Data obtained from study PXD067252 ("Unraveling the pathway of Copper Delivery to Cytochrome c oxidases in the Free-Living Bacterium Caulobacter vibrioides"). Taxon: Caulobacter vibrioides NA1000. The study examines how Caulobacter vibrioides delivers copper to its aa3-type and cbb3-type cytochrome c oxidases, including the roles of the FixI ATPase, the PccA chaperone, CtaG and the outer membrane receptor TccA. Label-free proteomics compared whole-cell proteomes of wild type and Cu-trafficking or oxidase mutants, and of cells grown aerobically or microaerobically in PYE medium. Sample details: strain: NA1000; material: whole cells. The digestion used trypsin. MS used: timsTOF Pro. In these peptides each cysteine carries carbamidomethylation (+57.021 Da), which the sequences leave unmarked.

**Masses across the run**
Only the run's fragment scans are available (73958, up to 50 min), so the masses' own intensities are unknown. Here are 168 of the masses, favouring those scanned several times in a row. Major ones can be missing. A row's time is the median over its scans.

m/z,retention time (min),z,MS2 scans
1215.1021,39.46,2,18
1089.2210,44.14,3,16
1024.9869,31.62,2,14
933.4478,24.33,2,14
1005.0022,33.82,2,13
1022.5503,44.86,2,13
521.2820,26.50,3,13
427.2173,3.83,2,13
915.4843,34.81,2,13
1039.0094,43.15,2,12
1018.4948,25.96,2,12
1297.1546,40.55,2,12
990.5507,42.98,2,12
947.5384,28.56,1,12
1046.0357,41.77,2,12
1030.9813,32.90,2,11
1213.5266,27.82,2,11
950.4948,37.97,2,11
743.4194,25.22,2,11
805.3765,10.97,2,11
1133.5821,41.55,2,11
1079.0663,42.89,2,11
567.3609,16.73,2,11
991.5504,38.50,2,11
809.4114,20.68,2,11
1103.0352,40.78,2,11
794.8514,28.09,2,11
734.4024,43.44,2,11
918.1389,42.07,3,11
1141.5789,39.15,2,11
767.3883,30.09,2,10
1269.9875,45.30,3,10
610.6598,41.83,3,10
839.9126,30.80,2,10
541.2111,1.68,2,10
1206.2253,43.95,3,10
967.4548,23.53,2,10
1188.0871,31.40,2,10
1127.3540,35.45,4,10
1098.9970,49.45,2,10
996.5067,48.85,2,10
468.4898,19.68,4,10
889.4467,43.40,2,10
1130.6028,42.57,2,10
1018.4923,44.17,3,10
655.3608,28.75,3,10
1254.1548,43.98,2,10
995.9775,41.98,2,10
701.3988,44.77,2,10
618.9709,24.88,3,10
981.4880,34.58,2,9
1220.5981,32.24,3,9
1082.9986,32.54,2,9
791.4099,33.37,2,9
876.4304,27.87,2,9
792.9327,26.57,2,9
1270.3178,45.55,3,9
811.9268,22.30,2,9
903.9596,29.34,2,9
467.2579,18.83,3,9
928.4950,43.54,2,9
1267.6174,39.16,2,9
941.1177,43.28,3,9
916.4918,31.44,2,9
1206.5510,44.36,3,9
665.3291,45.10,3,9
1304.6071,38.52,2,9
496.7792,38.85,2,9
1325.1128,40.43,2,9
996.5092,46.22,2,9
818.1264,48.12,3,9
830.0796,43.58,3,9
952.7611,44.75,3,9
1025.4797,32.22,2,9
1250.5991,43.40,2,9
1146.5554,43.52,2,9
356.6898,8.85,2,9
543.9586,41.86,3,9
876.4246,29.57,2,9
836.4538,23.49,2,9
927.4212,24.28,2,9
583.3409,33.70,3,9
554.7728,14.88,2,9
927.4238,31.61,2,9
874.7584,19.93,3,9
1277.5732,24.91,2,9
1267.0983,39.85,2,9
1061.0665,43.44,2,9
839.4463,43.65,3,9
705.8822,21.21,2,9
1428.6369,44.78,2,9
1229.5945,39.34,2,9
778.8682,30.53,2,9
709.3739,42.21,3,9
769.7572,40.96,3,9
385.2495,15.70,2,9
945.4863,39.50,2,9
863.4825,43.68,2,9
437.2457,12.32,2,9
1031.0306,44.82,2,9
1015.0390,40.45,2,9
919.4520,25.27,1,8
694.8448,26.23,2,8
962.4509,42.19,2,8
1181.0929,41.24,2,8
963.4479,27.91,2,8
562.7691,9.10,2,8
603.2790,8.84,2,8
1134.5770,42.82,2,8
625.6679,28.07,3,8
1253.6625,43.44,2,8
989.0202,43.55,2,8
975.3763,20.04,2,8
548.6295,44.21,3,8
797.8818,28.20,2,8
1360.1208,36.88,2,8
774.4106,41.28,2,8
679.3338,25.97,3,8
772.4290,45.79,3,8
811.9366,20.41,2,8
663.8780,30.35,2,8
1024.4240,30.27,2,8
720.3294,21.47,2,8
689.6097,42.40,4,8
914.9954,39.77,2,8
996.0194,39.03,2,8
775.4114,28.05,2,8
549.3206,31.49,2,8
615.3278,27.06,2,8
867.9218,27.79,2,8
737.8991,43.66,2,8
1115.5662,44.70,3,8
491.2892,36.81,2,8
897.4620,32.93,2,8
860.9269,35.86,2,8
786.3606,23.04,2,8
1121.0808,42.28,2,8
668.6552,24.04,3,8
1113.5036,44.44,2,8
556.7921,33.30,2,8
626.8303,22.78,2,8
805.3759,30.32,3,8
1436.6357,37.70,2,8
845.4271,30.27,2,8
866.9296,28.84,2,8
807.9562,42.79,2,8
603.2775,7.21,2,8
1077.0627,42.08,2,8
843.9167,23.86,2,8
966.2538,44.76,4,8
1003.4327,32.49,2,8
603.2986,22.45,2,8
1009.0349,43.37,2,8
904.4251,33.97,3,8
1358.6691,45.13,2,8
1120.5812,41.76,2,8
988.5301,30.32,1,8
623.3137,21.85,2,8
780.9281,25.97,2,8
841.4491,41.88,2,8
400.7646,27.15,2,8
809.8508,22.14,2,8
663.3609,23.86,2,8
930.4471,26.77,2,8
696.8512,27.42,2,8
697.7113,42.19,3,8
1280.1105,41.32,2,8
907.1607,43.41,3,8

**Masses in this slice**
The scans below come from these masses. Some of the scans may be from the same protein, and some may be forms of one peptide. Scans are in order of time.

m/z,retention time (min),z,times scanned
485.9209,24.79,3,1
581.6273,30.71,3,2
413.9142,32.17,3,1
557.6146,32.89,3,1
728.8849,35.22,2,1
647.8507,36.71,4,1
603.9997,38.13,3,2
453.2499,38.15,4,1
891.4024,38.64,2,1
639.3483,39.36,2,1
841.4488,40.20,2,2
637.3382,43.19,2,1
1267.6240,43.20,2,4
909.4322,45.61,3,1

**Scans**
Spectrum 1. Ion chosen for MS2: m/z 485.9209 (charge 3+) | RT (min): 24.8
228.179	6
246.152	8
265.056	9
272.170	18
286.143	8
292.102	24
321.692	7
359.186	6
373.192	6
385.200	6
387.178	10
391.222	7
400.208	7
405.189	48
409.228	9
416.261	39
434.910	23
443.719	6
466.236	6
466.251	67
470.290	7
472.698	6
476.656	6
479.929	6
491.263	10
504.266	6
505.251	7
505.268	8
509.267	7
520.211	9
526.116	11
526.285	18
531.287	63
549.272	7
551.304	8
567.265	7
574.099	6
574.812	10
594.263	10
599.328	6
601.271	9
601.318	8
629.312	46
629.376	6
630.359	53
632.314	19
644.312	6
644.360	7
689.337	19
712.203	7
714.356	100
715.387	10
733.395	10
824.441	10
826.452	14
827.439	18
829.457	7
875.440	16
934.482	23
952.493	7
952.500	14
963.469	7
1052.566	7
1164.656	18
Call: LRPMTDIYGHPR
Confidence in the match: very high
Next best: nothing close
Source protein: PemK-family protein (CCNA_03255, A0A0H3CBX1)
Ion assignments: {"y2 +PR": 272.170, "y3 +H": 409.228, "y4 +G": 466.251, "y5 +Y": 629.312, "b5": 599.328, "b6 +D": 714.356, "b7 +I": 827.439, "b11-H2O++": 632.314, "RPM internal": 385.200}

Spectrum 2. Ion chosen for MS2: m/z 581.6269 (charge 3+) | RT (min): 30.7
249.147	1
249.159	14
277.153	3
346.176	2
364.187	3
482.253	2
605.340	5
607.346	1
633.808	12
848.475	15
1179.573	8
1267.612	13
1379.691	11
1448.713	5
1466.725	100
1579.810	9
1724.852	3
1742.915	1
Call: YISLSSEDSRPLYGR
Confidence in the match: very high
Next best: nothing close
Source protein: 2-dehydro-3-deoxygluconokinase (CCNA_01110, A0A0H3C5K3)
Ion assignments: {"y5": 605.340, "y7 +SR": 848.475, "y8++ +D": 482.253, "y10 +SE": 1179.573, "y11++ +S": 633.808, "y12 +L": 1379.691, "y13 +S": 1466.725, "y14 +I": 1579.810, "b2 +YI": 277.153, "b3 +S": 364.187, "y13-H2O": 1448.713, "b3-H2O": 346.176, "a2": 249.159}

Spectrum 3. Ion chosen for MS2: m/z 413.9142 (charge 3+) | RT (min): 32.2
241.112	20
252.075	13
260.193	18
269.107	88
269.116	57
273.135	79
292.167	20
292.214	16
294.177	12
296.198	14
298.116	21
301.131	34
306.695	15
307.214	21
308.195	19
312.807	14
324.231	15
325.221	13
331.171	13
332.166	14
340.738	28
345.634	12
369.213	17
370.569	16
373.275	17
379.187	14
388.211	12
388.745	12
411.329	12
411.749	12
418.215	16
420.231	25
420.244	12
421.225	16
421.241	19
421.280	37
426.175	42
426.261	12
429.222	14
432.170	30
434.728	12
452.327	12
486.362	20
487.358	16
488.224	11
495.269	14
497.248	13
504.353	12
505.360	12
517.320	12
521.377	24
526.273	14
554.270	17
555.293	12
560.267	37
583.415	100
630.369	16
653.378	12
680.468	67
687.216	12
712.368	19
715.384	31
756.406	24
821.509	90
Call: MHYKPPLLLK
Confidence in the match: very high
Next best: nothing close
Source protein: PemK-family protein (CCNA_03255, A0A0H3CBX1)
Ion assignments: {"y2 +LK": 260.193, "y3 +L": 373.275, "y4 +L": 486.362, "y5 +P": 583.415, "y5++": 292.214, "y6 +P": 680.468, "y6++": 340.738, "b2 +MH": 269.107, "b3 +Y": 432.170, "b4 +K": 560.267, "a2": 241.112, "PPL internal": 308.195, "PPLL internal": 421.280, "HYK internal": 429.222, "HYKP internal": 526.273}

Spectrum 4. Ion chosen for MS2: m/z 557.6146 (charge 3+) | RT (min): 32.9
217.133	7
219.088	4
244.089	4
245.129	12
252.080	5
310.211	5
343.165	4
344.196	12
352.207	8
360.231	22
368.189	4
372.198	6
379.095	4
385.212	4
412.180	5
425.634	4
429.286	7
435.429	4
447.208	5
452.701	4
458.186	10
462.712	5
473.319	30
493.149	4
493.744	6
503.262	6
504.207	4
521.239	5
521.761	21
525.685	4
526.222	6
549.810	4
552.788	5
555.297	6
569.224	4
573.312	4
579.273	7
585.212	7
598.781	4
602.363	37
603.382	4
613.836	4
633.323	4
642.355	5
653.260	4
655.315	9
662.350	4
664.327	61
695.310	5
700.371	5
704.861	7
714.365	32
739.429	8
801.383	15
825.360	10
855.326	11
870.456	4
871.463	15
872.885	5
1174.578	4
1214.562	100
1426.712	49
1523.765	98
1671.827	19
Call: FPVLGDGDMHEIGKR
Confidence in the match: very high
Next best: nothing close
Source protein: PemK-family protein (CCNA_03255, A0A0H3CBX1)
Ion assignments: {"y3 +GKR": 360.231, "y4 +I": 473.319, "y5 +E": 602.363, "y6 +H": 739.429, "y7 +M": 870.456, "y9++ +GD": 521.761, "y10++ +D": 579.273, "y11 +G": 1214.562, "y12++ +L": 664.327, "y13 +V": 1426.712, "y14 +P": 1523.765, "b2 +FP": 245.129, "b3 +V": 344.196, "b8": 801.383, "y11-H2O++": 598.781, "y12-H2O++": 655.315, "y13-H2O++": 704.861, "a2": 217.133, "PVL internal": 310.211}

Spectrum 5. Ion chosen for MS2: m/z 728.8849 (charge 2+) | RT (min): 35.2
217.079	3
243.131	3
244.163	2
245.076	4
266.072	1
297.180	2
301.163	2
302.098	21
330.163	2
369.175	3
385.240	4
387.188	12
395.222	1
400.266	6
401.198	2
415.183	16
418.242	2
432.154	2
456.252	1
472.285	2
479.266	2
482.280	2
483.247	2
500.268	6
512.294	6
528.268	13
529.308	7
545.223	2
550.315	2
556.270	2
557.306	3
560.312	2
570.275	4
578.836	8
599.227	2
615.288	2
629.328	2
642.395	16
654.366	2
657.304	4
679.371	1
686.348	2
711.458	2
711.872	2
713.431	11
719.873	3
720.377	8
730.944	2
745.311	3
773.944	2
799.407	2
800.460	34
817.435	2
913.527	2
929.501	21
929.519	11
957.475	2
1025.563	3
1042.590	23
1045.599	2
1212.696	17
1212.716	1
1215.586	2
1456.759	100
Call: DEGLLESALERPK
Confidence in the match: very high
Next best: nothing close
Source protein: Death on curing toxin protein doc (doc, A0A0H3CDD2)
Ion assignments: {"y2 +PK": 244.163, "y3 +R": 400.266, "y4 +E": 529.308, "y5 +L": 642.395, "y6 +A": 713.431, "y7 +S": 800.460, "y8 +E": 929.501, "y9 +L": 1042.590, "y11 +GL": 1212.696, "b2 +DE": 245.076, "b3 +G": 302.098, "b4 +L": 415.183, "b5 +L": 528.268, "b6 +E": 657.304, "y8-H2O++": 456.252, "y9-NH3": 1025.563, "a2": 217.079, "a4": 387.188, "a5": 500.268, "precursor-H2O++": 719.873, "precursor-NH3++": 720.377, "precursor": 1456.759, "LES internal": 330.163}

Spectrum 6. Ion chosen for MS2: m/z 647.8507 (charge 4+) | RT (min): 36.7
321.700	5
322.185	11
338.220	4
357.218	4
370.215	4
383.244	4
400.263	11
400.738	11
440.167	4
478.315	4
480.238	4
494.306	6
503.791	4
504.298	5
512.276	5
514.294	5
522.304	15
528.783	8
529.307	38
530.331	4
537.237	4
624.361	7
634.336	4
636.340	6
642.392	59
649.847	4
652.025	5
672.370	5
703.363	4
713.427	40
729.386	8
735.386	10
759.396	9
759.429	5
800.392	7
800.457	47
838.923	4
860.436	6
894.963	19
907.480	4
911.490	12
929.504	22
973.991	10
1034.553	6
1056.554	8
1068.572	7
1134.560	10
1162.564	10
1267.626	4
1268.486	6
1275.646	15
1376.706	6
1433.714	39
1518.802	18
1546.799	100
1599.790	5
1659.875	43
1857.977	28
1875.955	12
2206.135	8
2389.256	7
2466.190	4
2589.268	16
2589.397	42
Against scan 5, this peptide measures about 1131.62 Da heavier. Recurring here: that scan's y3, y4, y5, y6, y7 and y8. Moved by the same mass: that scan's b2 to 1376.706 (b14 here), b3 to 1433.714 (b15 here), b4 to 1546.799 (b16 here), b5 to 1659.875 (b17 here).
Call: SLALHGGPSGVRDEGLLESALERPK
Confidence in the match: very high
Next best: nothing close
Source protein: Death on curing toxin protein doc (doc, A0A0H3CDD2)
Ion assignments: {"y3 +RPK": 400.263, "y4 +E": 529.307, "y5 +L": 642.392, "y5++": 321.700, "y6 +A": 713.427, "y6++": 357.218, "y7 +S": 800.457, "y7++": 400.738, "y8 +E": 929.504, "y21+++": 735.386, "b5": 522.304, "b7 +GG": 636.340, "b14": 1376.706, "b15 +G": 1433.714, "b16 +L": 1546.799, "b17 +L": 1659.875, "b18++ +E": 894.963, "b19 +S": 1875.955, "b20++ +A": 973.991, "y3-NH3": 383.244, "y4-NH3": 512.276, "y8-H2O": 911.490, "b5-H2O": 504.298, "a5": 494.306, "a16": 1518.802, "ALH internal": 322.185}

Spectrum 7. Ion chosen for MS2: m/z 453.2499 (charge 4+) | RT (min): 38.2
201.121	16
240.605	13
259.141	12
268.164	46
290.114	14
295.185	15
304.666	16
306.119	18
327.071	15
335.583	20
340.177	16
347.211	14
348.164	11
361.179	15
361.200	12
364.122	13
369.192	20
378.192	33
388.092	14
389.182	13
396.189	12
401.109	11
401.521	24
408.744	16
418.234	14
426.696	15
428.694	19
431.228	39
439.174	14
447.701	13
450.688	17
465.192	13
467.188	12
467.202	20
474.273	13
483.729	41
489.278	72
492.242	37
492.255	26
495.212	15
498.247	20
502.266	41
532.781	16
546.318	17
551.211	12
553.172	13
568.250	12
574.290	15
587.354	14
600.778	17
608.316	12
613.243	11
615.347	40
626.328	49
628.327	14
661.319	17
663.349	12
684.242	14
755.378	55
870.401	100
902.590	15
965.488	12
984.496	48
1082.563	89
Call: LPGLYAIVLDEHGERK
Confidence in the match: very high
Next best: nothing close
Source protein: 2-dehydro-3-deoxygluconokinase (CCNA_01110, A0A0H3C5K3)
Ion assignments: {"y4": 489.278, "y5 +H": 626.328, "y6 +E": 755.378, "y6++": 378.192, "y7 +D": 870.401, "y8++ +L": 492.255, "y9 +V": 1082.563, "b3 +LPG": 268.164, "b6 +LYA": 615.347, "y5-H2O": 608.316, "y5-H2O++": 304.666, "y6-H2O++": 369.192, "y7-H2O++": 426.696, "y8-H2O": 965.488, "y8-NH3++": 483.729, "y9-H2O++": 532.781, "a6": 587.354, "PGLY internal": 431.228, "PGLYA internal": 502.266}

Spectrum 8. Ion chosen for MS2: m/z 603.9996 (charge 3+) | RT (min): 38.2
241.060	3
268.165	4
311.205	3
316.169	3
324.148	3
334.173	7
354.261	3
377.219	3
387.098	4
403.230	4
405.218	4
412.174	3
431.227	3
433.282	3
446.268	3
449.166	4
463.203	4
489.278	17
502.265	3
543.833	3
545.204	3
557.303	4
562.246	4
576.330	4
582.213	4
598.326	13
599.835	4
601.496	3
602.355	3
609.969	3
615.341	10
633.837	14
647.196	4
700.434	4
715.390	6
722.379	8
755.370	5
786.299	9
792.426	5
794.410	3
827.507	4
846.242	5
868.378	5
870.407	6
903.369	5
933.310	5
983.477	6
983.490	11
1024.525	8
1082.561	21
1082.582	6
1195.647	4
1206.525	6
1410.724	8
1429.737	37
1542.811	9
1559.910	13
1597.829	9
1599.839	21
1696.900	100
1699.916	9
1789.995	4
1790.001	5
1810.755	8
Same neutral mass as scan 7, in a different charge state and at about the same time. Recurring here: scan 7's b3, b6, y4, y6, y7 and y9.
Call: LPGLYAIVLDEHGERK
Confidence in the match: very high
Next best: nothing close
Source protein: 2-dehydro-3-deoxygluconokinase (CCNA_01110, A0A0H3C5K3)
Ion assignments: {"y4": 489.278, "y6 +EH": 755.370, "y7 +D": 870.407, "y8 +L": 983.490, "y9 +V": 1082.561, "y10 +I": 1195.647, "y10++": 598.326, "y11++ +A": 633.837, "y12 +Y": 1429.737, "y13 +L": 1542.811, "y14 +G": 1599.839, "y15 +P": 1696.900, "b3 +LPG": 268.165, "b6 +LYA": 615.341, "b8 +IV": 827.507, "GLY internal": 334.173, "PGLY internal": 431.227, "PGLYA internal": 502.265}

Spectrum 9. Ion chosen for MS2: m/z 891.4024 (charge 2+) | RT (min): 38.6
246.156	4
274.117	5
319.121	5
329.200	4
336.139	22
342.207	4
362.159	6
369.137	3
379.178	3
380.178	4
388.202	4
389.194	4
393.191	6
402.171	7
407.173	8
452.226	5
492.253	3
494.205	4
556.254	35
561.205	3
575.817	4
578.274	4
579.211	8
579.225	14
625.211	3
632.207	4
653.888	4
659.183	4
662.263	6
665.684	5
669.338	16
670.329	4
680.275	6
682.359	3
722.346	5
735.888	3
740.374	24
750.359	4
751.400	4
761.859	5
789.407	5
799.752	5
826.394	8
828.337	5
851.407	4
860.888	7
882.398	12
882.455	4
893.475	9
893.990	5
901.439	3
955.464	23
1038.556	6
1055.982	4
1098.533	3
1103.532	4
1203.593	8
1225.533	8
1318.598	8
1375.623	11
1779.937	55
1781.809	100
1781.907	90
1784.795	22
Call: MGFAGDTFNTAIYM(ox)AR
Confidence in the match: very high
Next best: nothing close
Source protein: 2-dehydro-3-deoxygluconokinase (CCNA_01110, A0A0H3C5K3)
Ion assignments: {"y2 +AR": 246.156, "y3 +M(ox)": 393.191, "y4 +Y": 556.254, "y5 +I": 669.338, "y6 +A": 740.374, "y8 +NT": 955.464, "y10 +TF": 1203.593, "y11 +D": 1318.598, "y12 +G": 1375.623, "b3 +MGF": 336.139, "b4 +A": 407.173, "b6 +GD": 579.225, "b7 +T": 680.275, "y4-CH4SO": 492.253, "b6-H2O": 561.205, "b7-H2O": 662.263, "a4": 379.178, "precursor-H2O++": 882.398}

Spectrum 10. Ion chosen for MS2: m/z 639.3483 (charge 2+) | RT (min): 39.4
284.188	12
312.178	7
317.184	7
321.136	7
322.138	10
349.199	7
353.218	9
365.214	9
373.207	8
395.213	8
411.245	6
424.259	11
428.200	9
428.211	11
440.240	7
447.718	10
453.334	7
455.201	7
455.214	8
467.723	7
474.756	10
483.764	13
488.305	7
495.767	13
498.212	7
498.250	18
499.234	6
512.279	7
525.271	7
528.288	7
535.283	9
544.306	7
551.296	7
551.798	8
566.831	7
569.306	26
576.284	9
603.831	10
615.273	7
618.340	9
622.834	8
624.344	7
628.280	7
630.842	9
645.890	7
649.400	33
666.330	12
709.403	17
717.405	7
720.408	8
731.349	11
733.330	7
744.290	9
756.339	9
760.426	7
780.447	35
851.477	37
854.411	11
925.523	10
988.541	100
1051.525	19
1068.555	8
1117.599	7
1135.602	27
Call: AAFHAMTLFLR
Confidence in the match: high
Next best: nothing close
Source protein: Death on curing toxin protein doc (doc, A0A0H3CDD2)
Ion assignments: {"y5": 649.400, "y6 +M": 780.447, "y7 +A": 851.477, "y8 +H": 988.541, "y9 +F": 1135.602, "y10++ +A": 603.831, "b5": 498.250, "y9-H2O": 1117.599, "precursor-NH3++": 630.842}

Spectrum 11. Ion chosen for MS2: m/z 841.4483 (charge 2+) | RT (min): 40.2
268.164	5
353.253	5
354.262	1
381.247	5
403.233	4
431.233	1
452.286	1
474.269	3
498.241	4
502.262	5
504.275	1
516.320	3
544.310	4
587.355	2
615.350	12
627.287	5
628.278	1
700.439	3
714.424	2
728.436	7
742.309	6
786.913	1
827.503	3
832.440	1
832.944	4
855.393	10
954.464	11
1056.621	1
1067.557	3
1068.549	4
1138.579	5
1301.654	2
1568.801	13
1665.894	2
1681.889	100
Against scan 7, the neutral mass is about 128.09 Da lighter. Recurring here: that scan's b3 and b6. Shifted by that mass: that scan's y5 to 498.241 (y4 here), y6 to 627.287 (y5 here), y7 to 742.309 (y6 here), y9 to 954.464 (y8 here).
Call: LPGLYAIVLDEHGER
Confidence in the match: very high
Next best: nothing close
Source protein: 2-dehydro-3-deoxygluconokinase (CCNA_01110, A0A0H3C5K3)
Ion assignments: {"y4": 498.241, "y5 +E": 627.287, "y6 +D": 742.309, "y7 +L": 855.393, "y8 +V": 954.464, "y9 +I": 1067.557, "y10 +A": 1138.579, "y11 +Y": 1301.654, "y14 +PGL": 1568.801, "b3 +LPG": 268.164, "b4 +L": 381.247, "b5 +Y": 544.310, "b6 +A": 615.350, "b7 +I": 728.436, "b8 +V": 827.503, "a4": 353.253, "a5": 516.320, "a6": 587.355, "a7": 700.439, "precursor-H2O++": 832.440, "precursor-NH3++": 832.944, "precursor": 1681.889, "PGLYA internal": 502.262}

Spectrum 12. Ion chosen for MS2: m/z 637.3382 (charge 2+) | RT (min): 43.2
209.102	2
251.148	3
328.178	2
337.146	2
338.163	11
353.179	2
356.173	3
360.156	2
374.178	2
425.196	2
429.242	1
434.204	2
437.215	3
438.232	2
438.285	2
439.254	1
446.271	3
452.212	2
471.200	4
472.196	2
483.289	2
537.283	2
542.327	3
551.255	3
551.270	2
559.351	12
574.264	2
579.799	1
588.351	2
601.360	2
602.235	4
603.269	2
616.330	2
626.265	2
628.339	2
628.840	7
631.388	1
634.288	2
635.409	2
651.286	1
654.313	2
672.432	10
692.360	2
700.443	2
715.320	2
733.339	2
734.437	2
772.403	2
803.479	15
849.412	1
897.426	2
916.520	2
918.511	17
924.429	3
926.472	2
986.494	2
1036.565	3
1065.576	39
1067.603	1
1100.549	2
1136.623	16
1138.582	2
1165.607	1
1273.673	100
Call: HAFDMLLSALR
Confidence in the match: very high
Next best: nothing close
Source protein: TetR-family transcriptional regulator (CCNA_02424, A0A0H3C918)
Ion assignments: {"y4": 446.271, "y5 +L": 559.351, "y6 +L": 672.432, "y7 +M": 803.479, "y8 +D": 918.511, "y9 +F": 1065.576, "y10 +A": 1136.623, "b2 +HA": 209.102, "b3 +F": 356.173, "b4 +D": 471.200, "b5 +M": 602.235, "b6 +L": 715.320, "b9 +LSA": 986.494, "y4-NH3": 429.242, "y5-NH3": 542.327, "b3-H2O": 338.163, "b8-H2O": 897.426, "a3": 328.178, "precursor-H2O++": 628.339, "precursor": 1273.673, "DML internal": 360.156}

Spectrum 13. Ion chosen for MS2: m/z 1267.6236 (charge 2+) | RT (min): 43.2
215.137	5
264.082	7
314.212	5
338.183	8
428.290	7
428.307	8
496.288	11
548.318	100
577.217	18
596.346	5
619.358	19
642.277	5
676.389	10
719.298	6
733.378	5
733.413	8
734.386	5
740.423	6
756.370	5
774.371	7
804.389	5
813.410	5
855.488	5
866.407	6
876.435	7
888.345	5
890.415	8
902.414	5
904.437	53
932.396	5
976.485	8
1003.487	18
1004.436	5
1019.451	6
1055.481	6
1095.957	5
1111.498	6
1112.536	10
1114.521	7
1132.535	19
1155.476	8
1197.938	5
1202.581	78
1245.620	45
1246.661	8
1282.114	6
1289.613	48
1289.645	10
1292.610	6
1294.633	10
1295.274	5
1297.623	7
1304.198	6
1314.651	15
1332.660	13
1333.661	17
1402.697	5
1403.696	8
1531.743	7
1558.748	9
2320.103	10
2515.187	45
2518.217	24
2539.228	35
Call: ITVLGECMVELSPEAGDGGAPLYR
Confidence in the match: very high
Next best: nothing close
Source protein: 2-dehydro-3-deoxygluconokinase (CCNA_01110, A0A0H3C5K3)
Ion assignments: {"y2 +YR": 338.183, "y4 +PL": 548.318, "y5 +A": 619.358, "y6 +G": 676.389, "y7 +G": 733.413, "y10 +AGD": 976.485, "y12 +PE": 1202.581, "y13 +S": 1289.613, "y14 +L": 1402.697, "y15 +E": 1531.743, "y22": 2320.103, "b2 +IT": 215.137, "b3 +V": 314.212, "b8": 904.437, "b9 +V": 1003.487, "b10 +E": 1132.535, "b11 +L": 1245.620, "b12 +S": 1332.660, "b14 +PE": 1558.748, "b10-H2O": 1114.521, "b12-H2O": 1314.651, "a8": 876.435, "b12 iso1": 1333.661, "y14 iso1": 1403.696}

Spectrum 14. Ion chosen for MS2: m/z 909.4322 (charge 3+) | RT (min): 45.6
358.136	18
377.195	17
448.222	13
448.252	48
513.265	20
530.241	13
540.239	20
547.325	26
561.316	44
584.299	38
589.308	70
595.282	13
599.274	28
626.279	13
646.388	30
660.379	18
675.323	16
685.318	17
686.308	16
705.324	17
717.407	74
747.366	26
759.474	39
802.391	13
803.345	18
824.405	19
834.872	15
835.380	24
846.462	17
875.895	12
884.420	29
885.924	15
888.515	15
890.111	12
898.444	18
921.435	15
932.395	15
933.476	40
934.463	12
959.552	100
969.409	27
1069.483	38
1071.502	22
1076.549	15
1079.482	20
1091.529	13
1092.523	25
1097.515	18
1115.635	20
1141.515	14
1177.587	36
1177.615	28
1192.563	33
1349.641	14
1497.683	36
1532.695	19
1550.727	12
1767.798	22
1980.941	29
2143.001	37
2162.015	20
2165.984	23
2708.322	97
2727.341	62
Call: LGDQVAYCTALGQGDPFSEGVLAAMR
Confidence in the match: very high
Next best: nothing close
Source protein: 2-dehydro-3-deoxygluconokinase (CCNA_01110, A0A0H3C5K3)
Ion assignments: {"y3 +AMR": 377.195, "y5 +LA": 561.316, "y6 +V": 660.379, "y7 +G": 717.407, "y8 +E": 846.462, "y9 +S": 933.476, "y11 +PF": 1177.615, "y11++": 589.308, "y13 +GD": 1349.641, "y13++": 675.323, "y16++ +LGQ": 824.405, "y20": 2143.001, "b5": 513.265, "b6 +A": 584.299, "b7 +Y": 747.366, "b10 +CTA": 1079.482, "b11 +L": 1192.563, "b21": 2165.984, "b15-NH3": 1532.695, "GQGD internal": 358.136}

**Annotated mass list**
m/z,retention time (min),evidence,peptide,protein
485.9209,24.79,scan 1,LRPMTDIYGHPR,PemK-family protein (A0A0H3CBX1)
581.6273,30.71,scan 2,YISLSSEDSRPLYGR,2-dehydro-3-deoxygluconokinase (A0A0H3C5K3)
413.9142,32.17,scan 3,MHYKPPLLLK,PemK-family protein (A0A0H3CBX1)
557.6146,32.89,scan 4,FPVLGDGDMHEIGKR,PemK-family protein (A0A0H3CBX1)
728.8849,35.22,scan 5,DEGLLESALERPK,doc
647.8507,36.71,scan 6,SLALHGGPSGVRDEGLLESALERPK,doc
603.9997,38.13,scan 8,LPGLYAIVLDEHGERK,2-dehydro-3-deoxygluconokinase (A0A0H3C5K3)
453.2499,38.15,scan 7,LPGLYAIVLDEHGERK,2-dehydro-3-deoxygluconokinase (A0A0H3C5K3)
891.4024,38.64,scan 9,MGFAGDTFNTAIYM(ox)AR,2-dehydro-3-deoxygluconokinase (A0A0H3C5K3)
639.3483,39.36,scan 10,AAFHAMTLFLR,doc
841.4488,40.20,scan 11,LPGLYAIVLDEHGER,2-dehydro-3-deoxygluconokinase (A0A0H3C5K3)
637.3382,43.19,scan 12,HAFDMLLSALR,TetR-family transcriptional regulator (A0A0H3C918)
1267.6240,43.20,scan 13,ITVLGECMVELSPEAGDGGAPLYR,2-dehydro-3-deoxygluconokinase (A0A0H3C5K3)
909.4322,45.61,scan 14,LGDQVAYCTALGQGDPFSEGVLAAMR,2-dehydro-3-deoxygluconokinase (A0A0H3C5K3)

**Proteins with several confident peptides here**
- Scans 1, 3 and 4: 3 peptides of PemK-family protein (CCNA_03255, A0A0H3CBX1). These scans cover residues 1-10 and 98-124 of its 148 residues.
- Scans 2, 7, 8, 9, 11, 13 and 14: 6 peptides of 2-dehydro-3-deoxygluconokinase (CCNA_01110, A0A0H3C5K3). These scans cover residues 4-69, 85-100 and 194-208 of its 308 residues.
- Scans 5, 6 and 10: 3 peptides of Death on curing toxin protein doc (doc, A0A0H3CDD2). These scans cover residues 22-46 and 81-91 of its 130 residues.